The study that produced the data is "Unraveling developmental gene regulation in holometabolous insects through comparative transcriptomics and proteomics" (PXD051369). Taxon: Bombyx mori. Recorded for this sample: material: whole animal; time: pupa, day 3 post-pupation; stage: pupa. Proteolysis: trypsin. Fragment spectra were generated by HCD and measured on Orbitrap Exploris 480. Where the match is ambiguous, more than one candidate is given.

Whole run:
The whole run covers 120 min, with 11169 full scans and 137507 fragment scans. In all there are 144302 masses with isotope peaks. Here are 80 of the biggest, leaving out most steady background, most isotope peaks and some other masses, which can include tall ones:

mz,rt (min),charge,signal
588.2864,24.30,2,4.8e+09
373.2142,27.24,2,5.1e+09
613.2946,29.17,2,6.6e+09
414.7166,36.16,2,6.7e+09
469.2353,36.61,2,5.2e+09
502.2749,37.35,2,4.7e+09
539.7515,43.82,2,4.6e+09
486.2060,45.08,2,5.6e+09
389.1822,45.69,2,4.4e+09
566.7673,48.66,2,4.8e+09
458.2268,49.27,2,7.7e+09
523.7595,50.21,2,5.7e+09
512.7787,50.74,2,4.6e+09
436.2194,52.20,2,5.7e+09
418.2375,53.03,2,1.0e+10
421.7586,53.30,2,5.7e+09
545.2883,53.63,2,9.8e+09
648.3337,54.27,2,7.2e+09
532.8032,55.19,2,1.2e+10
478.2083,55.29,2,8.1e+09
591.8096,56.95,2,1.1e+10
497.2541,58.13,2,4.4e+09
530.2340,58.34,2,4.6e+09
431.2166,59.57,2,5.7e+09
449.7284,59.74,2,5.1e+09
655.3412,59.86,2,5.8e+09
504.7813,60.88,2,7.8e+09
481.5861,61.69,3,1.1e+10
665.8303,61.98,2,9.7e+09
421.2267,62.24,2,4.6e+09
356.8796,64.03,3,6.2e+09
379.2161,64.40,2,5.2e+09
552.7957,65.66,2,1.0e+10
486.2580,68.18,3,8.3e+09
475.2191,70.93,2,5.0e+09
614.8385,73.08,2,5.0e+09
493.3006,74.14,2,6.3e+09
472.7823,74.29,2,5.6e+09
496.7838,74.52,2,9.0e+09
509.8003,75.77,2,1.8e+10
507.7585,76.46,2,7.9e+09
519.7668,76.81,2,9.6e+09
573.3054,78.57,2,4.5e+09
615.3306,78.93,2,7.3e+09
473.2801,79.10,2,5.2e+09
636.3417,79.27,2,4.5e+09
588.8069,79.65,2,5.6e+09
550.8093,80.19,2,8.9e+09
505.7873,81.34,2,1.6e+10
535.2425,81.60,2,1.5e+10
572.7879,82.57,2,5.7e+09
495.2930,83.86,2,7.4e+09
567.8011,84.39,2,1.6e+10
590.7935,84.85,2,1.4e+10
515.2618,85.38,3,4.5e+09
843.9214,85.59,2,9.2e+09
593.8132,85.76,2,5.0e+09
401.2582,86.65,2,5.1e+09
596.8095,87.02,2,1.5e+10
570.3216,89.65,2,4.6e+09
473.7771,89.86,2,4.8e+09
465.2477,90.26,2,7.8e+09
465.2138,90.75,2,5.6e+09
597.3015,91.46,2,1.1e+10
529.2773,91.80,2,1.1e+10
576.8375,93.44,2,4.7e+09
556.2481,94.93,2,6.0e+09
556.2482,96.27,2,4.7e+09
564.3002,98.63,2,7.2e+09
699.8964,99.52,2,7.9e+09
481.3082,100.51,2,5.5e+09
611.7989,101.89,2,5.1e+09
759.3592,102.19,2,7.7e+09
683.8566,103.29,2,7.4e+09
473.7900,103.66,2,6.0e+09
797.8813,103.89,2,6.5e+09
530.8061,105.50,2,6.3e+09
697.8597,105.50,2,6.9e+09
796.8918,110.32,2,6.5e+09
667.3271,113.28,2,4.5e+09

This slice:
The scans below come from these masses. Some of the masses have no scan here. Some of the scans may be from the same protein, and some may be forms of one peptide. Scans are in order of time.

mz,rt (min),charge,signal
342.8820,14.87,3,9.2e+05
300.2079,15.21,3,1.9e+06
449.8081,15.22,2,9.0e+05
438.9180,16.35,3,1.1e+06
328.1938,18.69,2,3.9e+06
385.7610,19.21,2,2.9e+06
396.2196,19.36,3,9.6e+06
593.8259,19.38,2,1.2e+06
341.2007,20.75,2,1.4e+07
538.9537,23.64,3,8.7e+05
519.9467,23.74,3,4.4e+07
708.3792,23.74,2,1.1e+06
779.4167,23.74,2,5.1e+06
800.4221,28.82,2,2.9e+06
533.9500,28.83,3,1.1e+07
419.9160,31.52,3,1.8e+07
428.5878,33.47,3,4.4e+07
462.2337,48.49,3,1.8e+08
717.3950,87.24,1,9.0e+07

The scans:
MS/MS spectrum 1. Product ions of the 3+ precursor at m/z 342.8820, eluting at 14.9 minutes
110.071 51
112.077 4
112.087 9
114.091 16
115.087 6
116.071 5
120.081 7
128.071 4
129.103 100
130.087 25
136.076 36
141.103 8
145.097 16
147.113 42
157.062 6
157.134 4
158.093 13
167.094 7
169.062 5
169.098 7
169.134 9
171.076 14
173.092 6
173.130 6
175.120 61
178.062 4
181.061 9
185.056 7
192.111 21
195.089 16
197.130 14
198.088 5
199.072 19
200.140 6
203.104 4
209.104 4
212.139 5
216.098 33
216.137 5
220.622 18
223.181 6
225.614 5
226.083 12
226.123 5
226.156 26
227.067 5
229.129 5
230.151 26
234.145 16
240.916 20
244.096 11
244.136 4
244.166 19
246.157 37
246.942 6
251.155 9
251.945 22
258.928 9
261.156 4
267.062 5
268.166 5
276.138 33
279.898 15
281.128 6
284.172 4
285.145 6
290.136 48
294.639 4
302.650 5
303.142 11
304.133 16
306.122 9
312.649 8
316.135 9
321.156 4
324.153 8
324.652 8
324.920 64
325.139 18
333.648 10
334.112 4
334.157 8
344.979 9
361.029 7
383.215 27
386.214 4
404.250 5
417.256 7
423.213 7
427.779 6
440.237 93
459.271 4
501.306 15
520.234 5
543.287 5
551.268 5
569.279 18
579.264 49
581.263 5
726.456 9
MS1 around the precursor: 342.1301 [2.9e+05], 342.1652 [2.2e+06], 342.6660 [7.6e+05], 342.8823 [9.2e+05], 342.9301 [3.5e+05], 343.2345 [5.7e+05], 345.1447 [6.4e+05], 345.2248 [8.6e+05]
Peptide call: TAKPKPAVSK
Estimated probability: 90%
Could also be: none found
Peak annotations: [(147.11, "y1"), (234.15, "y2"), (404.25, "y4"), (501.31, "y5"), (251.16, "y5^2"), (726.46, "y7"), (427.78, "y8^2"), (173.09, "b2"), (129.10, "y1-H2O"), (130.09, "y1-NH3"), (216.14, "y2-H2O"), (145.10, "a2")]

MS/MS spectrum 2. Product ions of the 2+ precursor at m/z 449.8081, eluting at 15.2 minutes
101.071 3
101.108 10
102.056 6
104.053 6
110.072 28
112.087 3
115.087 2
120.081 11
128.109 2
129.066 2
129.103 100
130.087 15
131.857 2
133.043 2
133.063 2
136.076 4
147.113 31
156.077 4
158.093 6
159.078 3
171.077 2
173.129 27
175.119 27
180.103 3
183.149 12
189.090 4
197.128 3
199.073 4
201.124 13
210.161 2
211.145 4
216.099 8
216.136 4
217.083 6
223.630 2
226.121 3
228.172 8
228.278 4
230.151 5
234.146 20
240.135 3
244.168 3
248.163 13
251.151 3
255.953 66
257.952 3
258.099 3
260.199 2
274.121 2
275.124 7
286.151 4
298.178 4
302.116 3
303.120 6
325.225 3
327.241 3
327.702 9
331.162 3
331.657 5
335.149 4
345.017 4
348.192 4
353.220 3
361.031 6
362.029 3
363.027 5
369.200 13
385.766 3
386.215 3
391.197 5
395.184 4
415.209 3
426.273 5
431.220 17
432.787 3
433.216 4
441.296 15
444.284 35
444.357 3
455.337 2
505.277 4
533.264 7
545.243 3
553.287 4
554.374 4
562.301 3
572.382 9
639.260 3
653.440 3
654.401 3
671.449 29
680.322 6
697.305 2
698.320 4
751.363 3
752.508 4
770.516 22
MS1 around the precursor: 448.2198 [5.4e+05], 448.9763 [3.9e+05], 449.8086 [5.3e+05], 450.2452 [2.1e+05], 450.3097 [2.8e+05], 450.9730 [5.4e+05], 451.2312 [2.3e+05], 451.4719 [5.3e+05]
Peptide call: KVVKPVTK
Estimated probability: 99%
Could also be: none found
Peak annotations: [(147.11, "y1"), (248.16, "y2"), (444.28, "y4"), (572.38, "y5"), (671.45, "y6"), (770.52, "y7"), (385.77, "y7^2"), (228.17, "b2"), (327.24, "b3"), (455.34, "b4"), (752.51, "b7"), (129.10, "y1-H2O"), (130.09, "y1-NH3"), (230.15, "y2-H2O"), (426.27, "y4-H2O"), (554.37, "y5-H2O"), (653.44, "y6-H2O"), (210.16, "b2-H2O"), (211.15, "b2-NH3"), (101.11, "a1"), (441.30, "precursor-NH3^2"), (298.18, "internal PVT"), (325.23, "internal VKP")]

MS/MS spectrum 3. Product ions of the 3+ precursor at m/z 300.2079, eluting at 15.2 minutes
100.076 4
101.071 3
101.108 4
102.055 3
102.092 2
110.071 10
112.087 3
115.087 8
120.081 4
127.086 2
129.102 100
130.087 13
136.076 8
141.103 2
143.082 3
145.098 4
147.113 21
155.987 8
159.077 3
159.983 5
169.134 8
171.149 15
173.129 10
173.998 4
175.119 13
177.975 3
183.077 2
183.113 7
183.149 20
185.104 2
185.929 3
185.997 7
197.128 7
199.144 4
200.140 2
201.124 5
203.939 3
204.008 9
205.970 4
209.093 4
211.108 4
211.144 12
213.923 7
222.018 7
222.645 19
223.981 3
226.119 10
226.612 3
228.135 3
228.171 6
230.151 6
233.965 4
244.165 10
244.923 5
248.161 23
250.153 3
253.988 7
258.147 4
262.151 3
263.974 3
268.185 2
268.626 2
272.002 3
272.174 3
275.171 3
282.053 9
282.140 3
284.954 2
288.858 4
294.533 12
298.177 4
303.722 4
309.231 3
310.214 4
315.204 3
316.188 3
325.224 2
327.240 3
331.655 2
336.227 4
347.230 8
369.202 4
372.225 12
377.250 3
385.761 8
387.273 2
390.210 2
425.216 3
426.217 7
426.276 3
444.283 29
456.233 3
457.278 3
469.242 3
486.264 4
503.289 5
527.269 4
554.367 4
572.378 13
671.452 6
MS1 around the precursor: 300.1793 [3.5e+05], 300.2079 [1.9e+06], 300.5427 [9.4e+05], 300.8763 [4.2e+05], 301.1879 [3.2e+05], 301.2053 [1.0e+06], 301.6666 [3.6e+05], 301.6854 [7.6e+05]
Same neutral mass as scan 2, in a different charge state and at about the same time. The peaks in common include that scan's b2, b3, y1, y2, y4, y5, y6 and y7^2.
Peptide call: KVVKPVTK
Estimated probability: 99%
Could also be: none found
Peak annotations: [(147.11, "y1"), (248.16, "y2"), (347.23, "y3"), (444.28, "y4"), (222.65, "y4^2"), (572.38, "y5"), (671.45, "y6"), (336.23, "y6^2"), (385.76, "y7^2"), (228.17, "b2"), (327.24, "b3"), (129.10, "y1-H2O"), (130.09, "y1-NH3"), (230.15, "y2-H2O"), (426.28, "y4-H2O"), (554.37, "y5-H2O"), (377.25, "y7-NH3^2"), (211.14, "b2-NH3"), (309.23, "b3-H2O"), (310.21, "b3-NH3"), (268.19, "b5-NH3^2"), (101.11, "a1"), (294.53, "precursor-NH3^3"), (298.18, "internal PVT"), (325.22, "internal VKP")]

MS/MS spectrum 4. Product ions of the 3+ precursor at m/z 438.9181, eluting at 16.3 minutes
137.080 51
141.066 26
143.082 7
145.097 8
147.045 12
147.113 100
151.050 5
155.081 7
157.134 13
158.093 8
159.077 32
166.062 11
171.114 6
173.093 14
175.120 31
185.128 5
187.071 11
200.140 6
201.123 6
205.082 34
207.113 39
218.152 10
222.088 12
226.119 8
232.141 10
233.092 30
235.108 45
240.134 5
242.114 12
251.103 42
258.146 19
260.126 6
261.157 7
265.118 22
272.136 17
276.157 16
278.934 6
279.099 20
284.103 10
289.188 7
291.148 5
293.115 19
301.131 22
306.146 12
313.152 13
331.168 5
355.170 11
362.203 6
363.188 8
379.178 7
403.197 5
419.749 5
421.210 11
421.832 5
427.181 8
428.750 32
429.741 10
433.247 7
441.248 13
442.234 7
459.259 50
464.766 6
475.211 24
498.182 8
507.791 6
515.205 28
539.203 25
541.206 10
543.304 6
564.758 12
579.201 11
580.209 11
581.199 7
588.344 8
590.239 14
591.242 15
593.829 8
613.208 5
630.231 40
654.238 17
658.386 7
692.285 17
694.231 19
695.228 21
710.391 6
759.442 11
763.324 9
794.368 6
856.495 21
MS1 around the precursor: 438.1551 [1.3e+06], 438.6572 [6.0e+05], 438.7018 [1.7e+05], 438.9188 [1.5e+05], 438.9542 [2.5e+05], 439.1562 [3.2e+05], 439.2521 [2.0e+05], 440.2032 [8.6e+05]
Peptide call: KTASAPTAKPGSAK
Estimated probability: 99%
Could also be: none found
Peak annotations: [(147.11, "y1"), (218.15, "y2"), (362.20, "y4"), (658.39, "y7"), (759.44, "y8"), (507.79, "y11^2"), (543.30, "y12^2"), (593.83, "y13^2"), (459.26, "b5"), (856.50, "b9"), (428.75, "b9^2"), (200.14, "y2-H2O"), (201.12, "y2-NH3"), (173.09, "y4-NH3^2"), (441.25, "b5-H2O"), (442.23, "b5-NH3"), (710.39, "b8-H2O"), (419.75, "b9-H2O^2"), (433.25, "precursor-NH3^3"), (242.11, "internal PGS"), (260.13, "internal TAS"), (313.15, "internal PGSA")]

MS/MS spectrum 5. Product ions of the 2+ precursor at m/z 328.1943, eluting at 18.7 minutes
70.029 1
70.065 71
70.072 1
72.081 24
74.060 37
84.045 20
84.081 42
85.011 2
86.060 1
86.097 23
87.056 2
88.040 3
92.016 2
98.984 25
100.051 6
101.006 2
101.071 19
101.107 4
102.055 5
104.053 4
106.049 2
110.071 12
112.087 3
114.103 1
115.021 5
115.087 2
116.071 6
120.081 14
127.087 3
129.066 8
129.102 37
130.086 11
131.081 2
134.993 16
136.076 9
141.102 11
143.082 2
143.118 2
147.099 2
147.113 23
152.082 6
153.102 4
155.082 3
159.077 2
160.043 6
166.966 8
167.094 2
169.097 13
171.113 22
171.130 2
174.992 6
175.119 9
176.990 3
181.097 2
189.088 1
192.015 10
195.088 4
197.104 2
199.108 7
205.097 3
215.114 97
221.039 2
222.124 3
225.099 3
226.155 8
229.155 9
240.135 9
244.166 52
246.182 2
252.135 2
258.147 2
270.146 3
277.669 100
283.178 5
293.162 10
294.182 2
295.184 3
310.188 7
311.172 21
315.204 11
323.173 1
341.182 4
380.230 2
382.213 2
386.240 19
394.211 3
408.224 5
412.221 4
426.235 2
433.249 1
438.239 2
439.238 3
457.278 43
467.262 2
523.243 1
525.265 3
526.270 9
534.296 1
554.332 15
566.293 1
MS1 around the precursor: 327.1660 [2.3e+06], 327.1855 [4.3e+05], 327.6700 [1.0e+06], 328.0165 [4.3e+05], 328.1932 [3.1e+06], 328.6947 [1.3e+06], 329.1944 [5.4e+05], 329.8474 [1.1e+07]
Peptide call: TPAAAPK
Estimated probability: 99%
Could also be: none found
Peak annotations: [(147.11, "y1"), (244.17, "y2"), (315.20, "y3"), (386.24, "y4"), (457.28, "y5"), (554.33, "y6"), (277.67, "y6^2"), (199.11, "b2"), (270.15, "b3"), (341.18, "b4"), (412.22, "b5"), (129.10, "y1-H2O"), (130.09, "y1-NH3"), (226.16, "y2-H2O"), (181.10, "b2-H2O"), (252.14, "b3-H2O"), (323.17, "b4-H2O"), (394.21, "b5-H2O"), (74.06, "a1"), (171.11, "a2"), (115.09, "internal AA-CO"), (141.10, "internal PA-CO"), (143.08, "internal AA"), (169.10, "internal PA"), (240.14, "internal PAA"), (311.17, "internal PAAA"), (408.22, "internal PAAAP"), (70.07, "Imm-P"), (84.08, "Imm-K-NH3"), (101.11, "Imm-K")]

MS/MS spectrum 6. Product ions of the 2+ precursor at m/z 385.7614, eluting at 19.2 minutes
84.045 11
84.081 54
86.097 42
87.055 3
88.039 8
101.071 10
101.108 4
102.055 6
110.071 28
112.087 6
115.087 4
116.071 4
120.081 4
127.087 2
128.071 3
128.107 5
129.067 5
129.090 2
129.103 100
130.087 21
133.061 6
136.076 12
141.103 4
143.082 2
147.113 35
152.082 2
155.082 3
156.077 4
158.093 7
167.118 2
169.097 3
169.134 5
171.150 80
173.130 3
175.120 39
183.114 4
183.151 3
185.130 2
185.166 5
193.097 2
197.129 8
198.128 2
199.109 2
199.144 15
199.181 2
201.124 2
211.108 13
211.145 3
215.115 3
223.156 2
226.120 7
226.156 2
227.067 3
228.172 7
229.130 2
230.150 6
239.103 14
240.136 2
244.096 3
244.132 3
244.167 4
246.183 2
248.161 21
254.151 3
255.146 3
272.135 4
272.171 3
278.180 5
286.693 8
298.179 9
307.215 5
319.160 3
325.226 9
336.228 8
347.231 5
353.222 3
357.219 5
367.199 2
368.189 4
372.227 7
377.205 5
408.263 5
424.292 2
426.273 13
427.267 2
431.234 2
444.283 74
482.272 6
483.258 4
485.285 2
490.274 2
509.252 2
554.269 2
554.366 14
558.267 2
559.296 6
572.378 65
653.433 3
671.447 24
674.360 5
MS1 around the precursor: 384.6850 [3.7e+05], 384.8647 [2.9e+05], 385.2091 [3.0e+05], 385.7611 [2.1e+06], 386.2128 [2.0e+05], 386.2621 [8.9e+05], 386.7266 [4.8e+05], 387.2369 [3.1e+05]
Compared with scan 2, the neutral mass is about 128.09 Da lighter. Recurring here: scan 2's y1, y2, y4, y5 and y6. Moved by the same mass: that scan's b3 to 199.14 (b2 here).
Peptide call: VVKPVTK
Estimated probability: 99%
Could also be: none found
Peak annotations: [(147.11, "y1"), (248.16, "y2"), (347.23, "y3"), (444.28, "y4"), (572.38, "y5"), (286.69, "y5^2"), (671.45, "y6"), (336.23, "y6^2"), (199.14, "b2"), (424.29, "b4"), (129.10, "y1-H2O"), (130.09, "y1-NH3"), (230.15, "y2-H2O"), (426.27, "y4-H2O"), (554.37, "y5-H2O"), (278.18, "y5-NH3^2"), (653.43, "y6-H2O"), (171.15, "a2"), (298.18, "internal PVT"), (325.23, "internal VKP"), (84.08, "Imm-K-NH3"), (101.11, "Imm-K")]

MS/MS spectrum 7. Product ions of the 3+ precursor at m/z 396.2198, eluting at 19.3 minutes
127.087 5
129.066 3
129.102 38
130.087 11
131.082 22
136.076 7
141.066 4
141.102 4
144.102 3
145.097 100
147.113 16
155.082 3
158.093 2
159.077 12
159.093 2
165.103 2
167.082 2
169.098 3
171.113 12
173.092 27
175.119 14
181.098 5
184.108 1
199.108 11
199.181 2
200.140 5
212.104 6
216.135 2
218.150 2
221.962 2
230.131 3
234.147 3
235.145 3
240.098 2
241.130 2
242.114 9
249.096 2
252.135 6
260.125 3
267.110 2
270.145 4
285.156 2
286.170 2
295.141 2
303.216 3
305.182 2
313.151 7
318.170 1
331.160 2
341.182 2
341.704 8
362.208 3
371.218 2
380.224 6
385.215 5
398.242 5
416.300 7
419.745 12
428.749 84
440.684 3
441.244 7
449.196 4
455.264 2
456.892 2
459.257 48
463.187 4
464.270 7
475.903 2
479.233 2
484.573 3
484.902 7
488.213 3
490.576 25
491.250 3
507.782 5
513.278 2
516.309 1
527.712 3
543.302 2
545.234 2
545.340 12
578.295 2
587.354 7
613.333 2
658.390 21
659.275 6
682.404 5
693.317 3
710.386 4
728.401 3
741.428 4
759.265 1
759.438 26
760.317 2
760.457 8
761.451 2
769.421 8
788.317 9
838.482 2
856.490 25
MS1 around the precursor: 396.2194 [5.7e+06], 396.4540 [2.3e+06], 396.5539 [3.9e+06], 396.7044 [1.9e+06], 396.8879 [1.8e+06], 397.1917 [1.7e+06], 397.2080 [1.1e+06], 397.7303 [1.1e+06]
Compared with scan 4, the neutral mass is about 128.09 Da lighter. Shared peaks include that scan's y1, y2, y4, y7, y8, y11^2 and y12^2. Shifted by that mass: scan 4's b5 to 331.16 (b4 here), b9 to 728.40 (b8 here).
Peptide call: TASAPTAKPGSAK
Estimated probability: 99%
Could also be: none found
Peak annotations: [(147.11, "y1"), (218.15, "y2"), (305.18, "y3"), (362.21, "y4"), (459.26, "y5"), (230.13, "y5^2"), (587.35, "y6"), (658.39, "y7"), (759.44, "y8"), (380.22, "y8^2"), (856.49, "y9"), (428.75, "y9^2"), (464.27, "y10^2"), (507.78, "y11^2"), (543.30, "y12^2"), (173.09, "b2"), (260.13, "b3"), (331.16, "b4"), (728.40, "b8"), (129.10, "y1-H2O"), (130.09, "y1-NH3"), (200.14, "y2-H2O"), (441.24, "y5-H2O"), (741.43, "y8-H2O"), (371.22, "y8-H2O^2"), (838.48, "y9-H2O"), (419.75, "y9-H2O^2"), (455.26, "y10-H2O^2"), (155.08, "b2-H2O"), (242.11, "b3-H2O"), (313.15, "b4-H2O"), (710.39, "b8-H2O"), (145.10, "a2"), (131.08, "internal AS-CO"), (141.07, "internal AS-H2O"), (141.10, "internal AP-CO"), (159.08, "internal AS"), (169.10, "internal AP"), (171.11, "internal PT-CO"), (181.10, "internal PT-H2O"), (199.11, "internal PT"), (252.14, "internal APT-H2O"), (270.15, "internal APT"), (341.18, "internal APTA"), (398.24, "internal PTAK")]

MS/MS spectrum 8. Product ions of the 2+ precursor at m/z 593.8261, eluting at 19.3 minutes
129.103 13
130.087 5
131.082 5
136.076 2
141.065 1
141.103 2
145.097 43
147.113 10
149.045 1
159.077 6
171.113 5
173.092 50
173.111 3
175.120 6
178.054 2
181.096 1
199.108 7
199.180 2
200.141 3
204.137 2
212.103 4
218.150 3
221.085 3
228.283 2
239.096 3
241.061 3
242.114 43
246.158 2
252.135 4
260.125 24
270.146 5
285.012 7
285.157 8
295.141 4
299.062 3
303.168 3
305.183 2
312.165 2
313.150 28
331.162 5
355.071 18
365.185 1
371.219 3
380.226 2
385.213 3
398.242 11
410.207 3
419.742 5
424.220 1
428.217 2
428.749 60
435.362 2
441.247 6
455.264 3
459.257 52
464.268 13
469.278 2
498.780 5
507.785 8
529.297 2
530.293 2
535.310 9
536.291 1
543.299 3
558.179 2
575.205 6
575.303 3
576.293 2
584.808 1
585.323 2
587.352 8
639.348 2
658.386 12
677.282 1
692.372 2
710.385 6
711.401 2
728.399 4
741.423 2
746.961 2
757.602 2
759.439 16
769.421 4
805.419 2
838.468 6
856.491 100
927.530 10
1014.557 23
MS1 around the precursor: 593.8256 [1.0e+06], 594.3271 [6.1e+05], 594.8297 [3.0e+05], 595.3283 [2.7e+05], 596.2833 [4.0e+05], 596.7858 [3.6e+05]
Same neutral mass as scan 7, in a different charge state and at about the same time. The peaks in common include scan 7's y7, y8, y8^2, y9, y9^2, y10^2, y11^2 and y12^2.
Peptide call: TASAPTAKPGSAK
Estimated probability: 99%
Could also be: none found
Peak annotations: [(147.11, "y1"), (218.15, "y2"), (305.18, "y3"), (459.26, "y5"), (587.35, "y6"), (658.39, "y7"), (759.44, "y8"), (380.23, "y8^2"), (856.49, "y9"), (428.75, "y9^2"), (927.53, "y10"), (464.27, "y10^2"), (1014.56, "y11"), (507.79, "y11^2"), (543.30, "y12^2"), (173.09, "b2"), (260.13, "b3"), (331.16, "b4"), (428.22, "b5"), (728.40, "b8"), (129.10, "y1-H2O"), (130.09, "y1-NH3"), (200.14, "y2-H2O"), (441.25, "y5-H2O"), (741.42, "y8-H2O"), (371.22, "y8-H2O^2"), (419.74, "y9-H2O^2"), (455.26, "y10-H2O^2"), (498.78, "y11-H2O^2"), (242.11, "b3-H2O"), (313.15, "b4-H2O"), (410.21, "b5-H2O"), (710.39, "b8-H2O"), (145.10, "a2"), (303.17, "a4"), (131.08, "internal AS-CO"), (141.07, "internal AS-H2O"), (159.08, "internal AS"), (171.11, "internal PT-CO"), (181.10, "internal PT-H2O"), (199.11, "internal PT"), (252.14, "internal APT-H2O"), (270.15, "internal APT"), (398.24, "internal PTAK")]

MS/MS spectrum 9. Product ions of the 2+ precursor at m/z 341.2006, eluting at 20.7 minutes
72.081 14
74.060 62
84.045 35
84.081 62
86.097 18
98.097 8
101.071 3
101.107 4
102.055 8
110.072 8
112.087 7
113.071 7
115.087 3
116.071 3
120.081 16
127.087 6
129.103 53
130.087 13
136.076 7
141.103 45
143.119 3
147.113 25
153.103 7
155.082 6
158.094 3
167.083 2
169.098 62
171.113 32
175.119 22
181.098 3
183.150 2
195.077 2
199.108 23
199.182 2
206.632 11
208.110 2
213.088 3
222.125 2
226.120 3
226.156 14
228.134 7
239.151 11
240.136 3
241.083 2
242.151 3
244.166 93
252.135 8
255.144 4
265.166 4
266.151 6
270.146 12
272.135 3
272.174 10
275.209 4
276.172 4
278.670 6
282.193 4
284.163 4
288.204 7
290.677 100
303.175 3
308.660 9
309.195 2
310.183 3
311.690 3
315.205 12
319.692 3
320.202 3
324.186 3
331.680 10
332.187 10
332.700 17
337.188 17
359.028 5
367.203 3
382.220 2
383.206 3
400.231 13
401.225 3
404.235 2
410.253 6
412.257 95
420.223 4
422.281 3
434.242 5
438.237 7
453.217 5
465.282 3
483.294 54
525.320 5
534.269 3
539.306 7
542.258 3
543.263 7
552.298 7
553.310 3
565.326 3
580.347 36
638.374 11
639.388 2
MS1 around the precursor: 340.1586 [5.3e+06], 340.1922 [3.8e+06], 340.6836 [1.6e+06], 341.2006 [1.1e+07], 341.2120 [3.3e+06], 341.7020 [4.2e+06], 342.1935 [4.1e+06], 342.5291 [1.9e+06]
Peptide call: TPAPAPK
Estimated probability: 99%
Could also be: none found
Peak annotations: [(147.11, "y1"), (244.17, "y2"), (315.21, "y3"), (412.26, "y4"), (206.63, "y4^2"), (483.29, "y5"), (242.15, "y5^2"), (580.35, "y6"), (290.68, "y6^2"), (199.11, "b2"), (270.15, "b3"), (367.20, "b4"), (438.24, "b5"), (129.10, "y1-H2O"), (130.09, "y1-NH3"), (226.16, "y2-H2O"), (181.10, "b2-H2O"), (252.14, "b3-H2O"), (420.22, "b5-H2O"), (74.06, "a1"), (171.11, "a2"), (141.10, "internal PA-CO"), (169.10, "internal PA"), (240.14, "internal APA"), (266.15, "internal PAP"), (337.19, "internal PAPA"), (434.24, "internal PAPAP"), (84.08, "Imm-K-NH3"), (101.11, "Imm-K")]

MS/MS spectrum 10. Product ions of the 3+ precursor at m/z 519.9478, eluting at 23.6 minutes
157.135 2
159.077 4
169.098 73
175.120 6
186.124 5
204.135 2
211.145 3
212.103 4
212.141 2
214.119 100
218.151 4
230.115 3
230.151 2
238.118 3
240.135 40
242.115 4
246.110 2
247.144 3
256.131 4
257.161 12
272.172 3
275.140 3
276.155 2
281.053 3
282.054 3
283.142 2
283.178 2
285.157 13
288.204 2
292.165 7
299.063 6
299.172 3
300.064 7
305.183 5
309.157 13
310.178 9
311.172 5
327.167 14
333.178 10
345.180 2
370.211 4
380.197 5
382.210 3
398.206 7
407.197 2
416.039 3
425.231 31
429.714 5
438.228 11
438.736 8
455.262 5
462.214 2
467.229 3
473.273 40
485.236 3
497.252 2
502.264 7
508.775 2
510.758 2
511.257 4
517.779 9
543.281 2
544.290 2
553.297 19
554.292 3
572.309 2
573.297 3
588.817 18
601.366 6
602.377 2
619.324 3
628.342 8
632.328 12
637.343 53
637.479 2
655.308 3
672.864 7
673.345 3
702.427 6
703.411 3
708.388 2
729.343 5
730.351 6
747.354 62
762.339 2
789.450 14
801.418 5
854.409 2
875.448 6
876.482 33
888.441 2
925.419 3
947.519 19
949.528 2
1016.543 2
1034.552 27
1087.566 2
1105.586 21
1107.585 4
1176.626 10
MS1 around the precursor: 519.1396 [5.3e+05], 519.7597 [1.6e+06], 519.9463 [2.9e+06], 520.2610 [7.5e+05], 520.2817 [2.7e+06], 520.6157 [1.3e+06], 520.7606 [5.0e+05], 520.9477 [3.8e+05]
Peptide call: AAAAPAASASSTKPASAK
Estimated probability: 99%
Could also be: none found
Peak annotations: [(218.15, "y2"), (305.18, "y3"), (473.27, "y5"), (601.37, "y6"), (789.45, "y8"), (876.48, "y9"), (947.52, "y10"), (1034.55, "y11"), (517.78, "y11^2"), (1105.59, "y12"), (553.30, "y12^2"), (1176.63, "y13"), (588.82, "y13^2"), (637.34, "y14^2"), (672.86, "y15^2"), (214.12, "b3"), (285.16, "b4"), (382.21, "b5"), (543.28, "b13^2"), (455.26, "y5-H2O"), (1016.54, "y11-H2O"), (508.78, "y11-H2O^2"), (544.29, "y12-H2O^2"), (628.34, "y14-H2O^2"), (186.12, "a3"), (257.16, "a4"), (159.08, "internal AS"), (169.10, "internal AP"), (212.10, "internal AAS-H2O"), (212.14, "internal TK-H2O"), (230.12, "internal AAS"), (230.15, "internal TK"), (238.12, "internal PAS-H2O"), (240.14, "internal AAP"), (246.11, "internal SAS"), (256.13, "internal PAS"), (311.17, "internal AAAP"), (327.17, "internal PAAS"), (398.21, "internal PAASA"), (485.24, "internal PAASAS")]

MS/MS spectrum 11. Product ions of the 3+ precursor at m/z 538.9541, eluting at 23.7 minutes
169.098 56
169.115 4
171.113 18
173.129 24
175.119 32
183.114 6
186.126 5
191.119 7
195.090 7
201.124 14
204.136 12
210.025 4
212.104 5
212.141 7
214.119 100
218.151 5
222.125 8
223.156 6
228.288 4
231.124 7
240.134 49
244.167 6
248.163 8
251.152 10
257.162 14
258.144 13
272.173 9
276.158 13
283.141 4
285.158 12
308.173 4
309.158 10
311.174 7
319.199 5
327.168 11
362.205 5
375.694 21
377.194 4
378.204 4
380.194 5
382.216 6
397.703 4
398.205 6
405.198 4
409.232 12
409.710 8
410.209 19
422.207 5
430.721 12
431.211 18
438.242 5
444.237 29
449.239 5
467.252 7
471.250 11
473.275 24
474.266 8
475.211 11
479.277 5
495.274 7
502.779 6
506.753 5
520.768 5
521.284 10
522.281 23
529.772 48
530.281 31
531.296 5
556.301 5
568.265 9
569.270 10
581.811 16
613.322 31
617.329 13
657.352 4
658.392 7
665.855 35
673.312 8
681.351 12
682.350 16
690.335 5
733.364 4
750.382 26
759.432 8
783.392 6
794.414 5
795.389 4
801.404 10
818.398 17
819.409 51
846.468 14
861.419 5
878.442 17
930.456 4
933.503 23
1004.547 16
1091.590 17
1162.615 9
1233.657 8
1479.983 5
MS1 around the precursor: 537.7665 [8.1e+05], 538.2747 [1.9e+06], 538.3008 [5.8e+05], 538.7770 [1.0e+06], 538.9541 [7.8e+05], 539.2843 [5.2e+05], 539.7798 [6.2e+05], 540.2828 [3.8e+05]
Relative to scan 10, this peptide measures about 57.02 Da heavier. Shared peaks include scan 10's b3, b4, b5, y2 and y5. Moved by the same mass: scan 10's y6 to 658.39, y8 to 846.47, y9 to 933.50, y10 to 1004.55, y11 to 1091.59.
Peptide call: AAAAPAASASSTK(+57.02)PASAK
Estimated probability: 70%
Could also be: none found
Peak annotations: [(218.15, "y2"), (473.28, "y5"), (658.39, "y6"), (759.43, "y7"), (846.47, "y8"), (933.50, "y9"), (467.25, "y9^2"), (1004.55, "y10"), (502.78, "y10^2"), (1091.59, "y11"), (1162.62, "y12"), (581.81, "y12^2"), (1233.66, "y13"), (617.33, "y13^2"), (665.86, "y14^2"), (214.12, "b3"), (285.16, "b4"), (382.22, "b5"), (682.35, "b9"), (201.12, "y2-NH3"), (657.35, "y14-NH3^2"), (186.13, "a3"), (257.16, "a4"), (240.13, "internal AAP"), (311.17, "internal AAAP"), (327.17, "internal PAAS"), (398.21, "internal PAASA")]

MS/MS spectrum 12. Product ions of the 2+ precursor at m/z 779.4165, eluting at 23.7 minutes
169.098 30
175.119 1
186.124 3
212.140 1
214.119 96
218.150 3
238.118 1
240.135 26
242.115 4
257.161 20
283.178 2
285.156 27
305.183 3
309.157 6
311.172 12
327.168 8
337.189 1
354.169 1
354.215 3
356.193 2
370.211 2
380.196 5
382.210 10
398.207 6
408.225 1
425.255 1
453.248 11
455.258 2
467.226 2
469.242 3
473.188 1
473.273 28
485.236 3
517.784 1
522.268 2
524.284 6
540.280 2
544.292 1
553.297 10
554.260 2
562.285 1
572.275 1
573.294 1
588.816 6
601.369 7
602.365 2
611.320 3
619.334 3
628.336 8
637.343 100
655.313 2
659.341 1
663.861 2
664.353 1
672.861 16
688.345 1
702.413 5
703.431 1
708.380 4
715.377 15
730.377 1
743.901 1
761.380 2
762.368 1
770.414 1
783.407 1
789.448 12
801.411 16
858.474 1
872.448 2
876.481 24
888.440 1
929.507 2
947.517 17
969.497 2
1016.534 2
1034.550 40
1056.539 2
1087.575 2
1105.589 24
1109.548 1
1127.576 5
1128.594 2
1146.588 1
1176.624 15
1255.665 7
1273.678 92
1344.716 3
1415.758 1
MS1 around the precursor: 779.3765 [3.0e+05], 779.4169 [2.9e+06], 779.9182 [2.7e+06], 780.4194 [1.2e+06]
Same neutral mass as scan 10, in a different charge state and at about the same time. The peaks in common include scan 10's y11, y11^2, y12, y12^2, y13, y13^2, y14^2 and y15^2.
Peptide call: AAAAPAASASSTKPASAK
Estimated probability: 99%
Could also be: none found
Peak annotations: [(218.15, "y2"), (305.18, "y3"), (473.27, "y5"), (601.37, "y6"), (702.41, "y7"), (789.45, "y8"), (876.48, "y9"), (947.52, "y10"), (1034.55, "y11"), (517.78, "y11^2"), (1105.59, "y12"), (553.30, "y12^2"), (1176.62, "y13"), (588.82, "y13^2"), (1273.68, "y14"), (637.34, "y14^2"), (1344.72, "y15"), (672.86, "y15^2"), (1415.76, "y16"), (708.38, "y16^2"), (743.90, "y17^2"), (214.12, "b3"), (285.16, "b4"), (382.21, "b5"), (453.25, "b6"), (524.28, "b7"), (611.32, "b8"), (455.26, "y5-H2O"), (858.47, "y9-H2O"), (929.51, "y10-H2O"), (1016.53, "y11-H2O"), (1087.58, "y12-H2O"), (544.29, "y12-H2O^2"), (1255.67, "y14-H2O"), (628.34, "y14-H2O^2"), (663.86, "y15-H2O^2"), (186.12, "a3"), (257.16, "a4"), (354.22, "a5"), (425.26, "a6"), (770.41, "precursor-H2O^2"), (169.10, "internal AP"), (240.14, "internal AAP"), (311.17, "internal AAAP"), (327.17, "internal PAAS"), (398.21, "internal PAASA"), (485.24, "internal PAASAS")]

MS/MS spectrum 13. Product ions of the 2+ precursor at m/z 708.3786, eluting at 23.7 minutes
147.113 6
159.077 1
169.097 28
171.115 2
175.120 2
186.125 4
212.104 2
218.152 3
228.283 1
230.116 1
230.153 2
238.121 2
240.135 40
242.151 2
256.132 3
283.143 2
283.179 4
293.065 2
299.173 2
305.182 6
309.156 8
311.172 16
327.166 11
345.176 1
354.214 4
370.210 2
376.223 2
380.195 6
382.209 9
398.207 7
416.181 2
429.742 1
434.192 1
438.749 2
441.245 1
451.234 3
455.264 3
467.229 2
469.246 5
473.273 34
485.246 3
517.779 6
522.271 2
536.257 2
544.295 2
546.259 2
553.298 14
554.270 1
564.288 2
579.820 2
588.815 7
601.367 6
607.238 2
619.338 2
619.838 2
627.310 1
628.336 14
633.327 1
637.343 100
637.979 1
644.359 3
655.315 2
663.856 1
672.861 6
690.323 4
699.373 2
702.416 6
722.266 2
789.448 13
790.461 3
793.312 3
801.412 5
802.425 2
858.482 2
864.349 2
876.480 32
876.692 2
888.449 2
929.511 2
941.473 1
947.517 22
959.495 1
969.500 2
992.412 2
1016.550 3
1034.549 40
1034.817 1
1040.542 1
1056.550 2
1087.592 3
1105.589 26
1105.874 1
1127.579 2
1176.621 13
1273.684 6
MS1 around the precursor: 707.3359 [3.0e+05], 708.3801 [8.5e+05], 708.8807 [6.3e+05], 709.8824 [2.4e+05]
Relative to scan 12, the neutral mass is about 142.08 Da lighter. The two peak together, so the shorter may have broken off the longer in the ion source. Recurring here: scan 12's y11^2, y12, y12^2, y13, y13^2, y14, y14^2 and y15^2. Shifted by that mass: scan 12's b5 to 240.14 (b3 here), b6 to 311.17 (b4 here), b7 to 382.21 (b5 here), b8 to 469.25 (b6 here).
Peptide call: AAPAASASSTKPASAK
Estimated probability: 99%
Could also be: none found
Peak annotations: [(147.11, "y1"), (218.15, "y2"), (305.18, "y3"), (376.22, "y4"), (473.27, "y5"), (601.37, "y6"), (702.42, "y7"), (789.45, "y8"), (876.48, "y9"), (947.52, "y10"), (1034.55, "y11"), (517.78, "y11^2"), (1105.59, "y12"), (553.30, "y12^2"), (1176.62, "y13"), (588.82, "y13^2"), (1273.68, "y14"), (637.34, "y14^2"), (672.86, "y15^2"), (240.14, "b3"), (311.17, "b4"), (382.21, "b5"), (469.25, "b6"), (627.31, "b8"), (1040.54, "b12"), (455.26, "y5-H2O"), (429.74, "y9-H2O^2"), (929.51, "y10-H2O"), (544.30, "y12-H2O^2"), (628.34, "y14-H2O^2"), (663.86, "y15-H2O^2"), (451.23, "b6-H2O"), (522.27, "b7-H2O"), (283.18, "a4"), (354.21, "a5"), (441.25, "a6"), (699.37, "precursor-H2O^2"), (159.08, "internal AS"), (169.10, "internal AP"), (212.10, "internal AAS-H2O"), (230.12, "internal AAS"), (230.15, "internal TK"), (238.12, "internal PAS-H2O"), (256.13, "internal PAS"), (327.17, "internal PAAS"), (398.21, "internal PAASA")]

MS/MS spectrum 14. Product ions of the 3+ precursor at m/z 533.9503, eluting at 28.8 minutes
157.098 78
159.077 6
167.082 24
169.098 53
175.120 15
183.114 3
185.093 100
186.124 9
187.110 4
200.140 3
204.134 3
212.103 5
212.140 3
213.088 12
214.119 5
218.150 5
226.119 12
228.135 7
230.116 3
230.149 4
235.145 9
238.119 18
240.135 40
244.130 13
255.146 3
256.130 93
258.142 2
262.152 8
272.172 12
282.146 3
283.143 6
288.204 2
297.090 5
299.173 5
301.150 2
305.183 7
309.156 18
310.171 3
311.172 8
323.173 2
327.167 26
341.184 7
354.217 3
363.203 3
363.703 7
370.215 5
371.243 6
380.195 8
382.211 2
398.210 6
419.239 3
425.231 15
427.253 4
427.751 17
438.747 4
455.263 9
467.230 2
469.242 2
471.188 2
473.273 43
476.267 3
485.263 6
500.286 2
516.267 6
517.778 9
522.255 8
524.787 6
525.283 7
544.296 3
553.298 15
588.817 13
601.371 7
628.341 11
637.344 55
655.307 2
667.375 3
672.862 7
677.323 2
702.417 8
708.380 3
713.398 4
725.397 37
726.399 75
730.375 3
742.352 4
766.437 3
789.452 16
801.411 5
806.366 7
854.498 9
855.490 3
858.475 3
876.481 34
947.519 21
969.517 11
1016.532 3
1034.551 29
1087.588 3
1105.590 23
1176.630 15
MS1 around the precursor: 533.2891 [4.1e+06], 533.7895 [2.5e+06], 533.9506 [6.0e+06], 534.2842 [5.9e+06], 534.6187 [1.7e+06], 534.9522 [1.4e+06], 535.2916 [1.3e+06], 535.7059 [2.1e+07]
Compared with scan 10, the neutral mass is about 42.01 Da heavier. Shared peaks include scan 10's y11, y11^2, y12, y12^2, y13, y13^2, y14^2 and y15^2. Shifted by that mass: that scan's b3 to 256.13, b4 to 327.17.
Peptide call: (+42.01)-AAAAPAASASSTKPASAK
Estimated probability: 85%
Could also be: none found
Peak annotations: [(218.15, "y2"), (305.18, "y3"), (473.27, "y5"), (601.37, "y6"), (702.42, "y7"), (789.45, "y8"), (876.48, "y9"), (438.75, "y9^2"), (947.52, "y10"), (1034.55, "y11"), (517.78, "y11^2"), (1105.59, "y12"), (553.30, "y12^2"), (1176.63, "y13"), (588.82, "y13^2"), (637.34, "y14^2"), (672.86, "y15^2"), (708.38, "y16^2"), (185.09, "b2"), (256.13, "b3"), (327.17, "b4"), (200.14, "y2-H2O"), (455.26, "y5-H2O"), (858.48, "y9-H2O"), (1016.53, "y11-H2O"), (544.30, "y12-H2O^2"), (628.34, "y14-H2O^2"), (167.08, "b2-H2O"), (238.12, "b3-H2O"), (309.16, "b4-H2O"), (157.10, "a2"), (228.14, "a3"), (299.17, "a4"), (159.08, "internal AS"), (169.10, "internal AP"), (212.10, "internal AAS-H2O"), (212.14, "internal TK-H2O"), (214.12, "internal AAA"), (230.12, "internal AAS"), (230.15, "internal TK"), (240.14, "internal AAP"), (301.15, "internal AASA"), (311.17, "internal AAAP")]

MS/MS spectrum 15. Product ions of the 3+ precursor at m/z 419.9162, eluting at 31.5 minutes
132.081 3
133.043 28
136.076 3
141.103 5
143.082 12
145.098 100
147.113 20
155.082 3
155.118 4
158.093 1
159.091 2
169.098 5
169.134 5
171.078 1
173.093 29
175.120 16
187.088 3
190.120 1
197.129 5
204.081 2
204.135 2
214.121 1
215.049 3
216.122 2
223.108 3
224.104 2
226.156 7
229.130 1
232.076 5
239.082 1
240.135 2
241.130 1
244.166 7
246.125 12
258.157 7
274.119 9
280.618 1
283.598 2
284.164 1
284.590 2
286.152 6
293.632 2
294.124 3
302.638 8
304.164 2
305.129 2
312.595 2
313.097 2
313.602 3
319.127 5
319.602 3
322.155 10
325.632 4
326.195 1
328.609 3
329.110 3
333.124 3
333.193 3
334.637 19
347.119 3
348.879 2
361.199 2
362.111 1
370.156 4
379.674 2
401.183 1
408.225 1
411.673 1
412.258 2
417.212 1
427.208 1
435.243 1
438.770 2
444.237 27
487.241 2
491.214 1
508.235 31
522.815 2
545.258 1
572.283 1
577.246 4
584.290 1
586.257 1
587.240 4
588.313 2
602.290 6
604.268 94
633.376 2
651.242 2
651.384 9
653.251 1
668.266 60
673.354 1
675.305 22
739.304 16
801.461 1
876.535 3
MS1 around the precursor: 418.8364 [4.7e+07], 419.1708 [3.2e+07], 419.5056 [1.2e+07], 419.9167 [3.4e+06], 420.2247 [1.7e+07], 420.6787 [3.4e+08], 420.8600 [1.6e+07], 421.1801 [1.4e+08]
Peptide call: AAAPAPKPAAPAPK
Estimated probability: 70%
Could also be: none found
Peak annotations: [(147.11, "y1"), (244.17, "y2"), (412.26, "y4"), (651.38, "y7"), (326.20, "y7^2"), (876.54, "y9"), (438.77, "y9^2"), (522.82, "y11^2"), (348.88, "y11^3"), (143.08, "b2"), (214.12, "b3"), (226.16, "y2-H2O")]

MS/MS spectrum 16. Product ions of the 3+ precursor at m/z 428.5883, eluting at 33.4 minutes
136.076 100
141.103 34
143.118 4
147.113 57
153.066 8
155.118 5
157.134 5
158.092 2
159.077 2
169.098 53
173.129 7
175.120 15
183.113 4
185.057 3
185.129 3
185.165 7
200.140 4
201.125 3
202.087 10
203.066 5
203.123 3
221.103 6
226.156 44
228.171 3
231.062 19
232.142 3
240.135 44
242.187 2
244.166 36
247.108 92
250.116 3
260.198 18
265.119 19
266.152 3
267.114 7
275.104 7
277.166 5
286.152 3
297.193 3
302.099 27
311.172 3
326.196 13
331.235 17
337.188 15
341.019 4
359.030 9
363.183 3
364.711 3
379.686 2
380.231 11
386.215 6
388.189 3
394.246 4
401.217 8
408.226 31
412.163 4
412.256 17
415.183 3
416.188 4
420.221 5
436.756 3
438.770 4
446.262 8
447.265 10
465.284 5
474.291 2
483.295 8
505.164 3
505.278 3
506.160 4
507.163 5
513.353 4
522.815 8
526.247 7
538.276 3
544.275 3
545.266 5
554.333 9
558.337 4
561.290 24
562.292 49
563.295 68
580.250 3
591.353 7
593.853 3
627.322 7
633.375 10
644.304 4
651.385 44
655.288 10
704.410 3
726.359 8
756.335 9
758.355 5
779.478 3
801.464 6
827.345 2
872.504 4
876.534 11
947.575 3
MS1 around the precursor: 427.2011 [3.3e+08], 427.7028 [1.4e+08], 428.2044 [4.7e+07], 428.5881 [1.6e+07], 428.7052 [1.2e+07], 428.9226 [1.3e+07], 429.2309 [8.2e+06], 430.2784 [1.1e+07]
Peptide call: PAAPAPKPAAPAPK
Estimated probability: 99%
Could also be: none found
Peak annotations: [(147.11, "y1"), (244.17, "y2"), (412.26, "y4"), (483.30, "y5"), (554.33, "y6"), (651.39, "y7"), (326.20, "y7^2"), (779.48, "y8"), (876.53, "y9"), (438.77, "y9^2"), (947.58, "y10"), (474.29, "y10^2"), (522.82, "y11^2"), (558.34, "y12^2"), (593.85, "y13^2"), (169.10, "b2"), (240.14, "b3"), (337.19, "b4"), (408.23, "b5"), (505.28, "b6"), (633.38, "b7"), (801.46, "b9"), (872.50, "b10"), (436.76, "b10^2"), (226.16, "y2-H2O"), (297.19, "y3-H2O"), (394.25, "y4-H2O"), (141.10, "a2"), (380.23, "a5"), (266.15, "internal PAP"), (311.17, "internal AAPA"), (465.28, "internal PKPAA")]

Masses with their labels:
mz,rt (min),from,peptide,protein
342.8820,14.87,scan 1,TAKPKPAVSK,RpL23A
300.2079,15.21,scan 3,KVVKPVTK,RpL23A
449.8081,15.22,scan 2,KVVKPVTK,RpL23A
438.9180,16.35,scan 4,KTASAPTAKPGSAK,RpL23A
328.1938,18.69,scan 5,TPAAAPK,RpL23A
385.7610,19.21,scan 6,VVKPVTK,RpL23A
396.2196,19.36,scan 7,TASAPTAKPGSAK,RpL23A
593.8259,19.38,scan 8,TASAPTAKPGSAK,RpL23A
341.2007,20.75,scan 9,TPAPAPK,RpL23A
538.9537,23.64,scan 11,AAAAPAASASSTK(+57.02)PASAK (uncertain),"RpL23A, if the peptide is right"
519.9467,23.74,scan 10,AAAAPAASASSTKPASAK,RpL23A
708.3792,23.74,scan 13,AAPAASASSTKPASAK,RpL23A
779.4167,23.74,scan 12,AAAAPAASASSTKPASAK,RpL23A
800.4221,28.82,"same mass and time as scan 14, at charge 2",(+42.01)-AAAAPAASASSTKPASAK,RpL23A
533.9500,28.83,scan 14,(+42.01)-AAAAPAASASSTKPASAK,RpL23A
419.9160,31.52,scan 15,AAAPAPKPAAPAPK (uncertain),"RpL23A, if the peptide is right"
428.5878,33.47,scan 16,PAAPAPKPAAPAPK,RpL23A
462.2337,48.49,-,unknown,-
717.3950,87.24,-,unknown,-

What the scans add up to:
- Scans 1, 2, 3, 4, 5, 6, 7, 8, 9, 10, 12, 13, 14 and 16: 10 peptides of Ribosomal protein L23A (RpL23A, Q5UAR5). These scans cover residues 27-58, 66-79, 146-159, 183-192 and 209-216 of its 352 residues. Scans 11 and 15 may belong here too.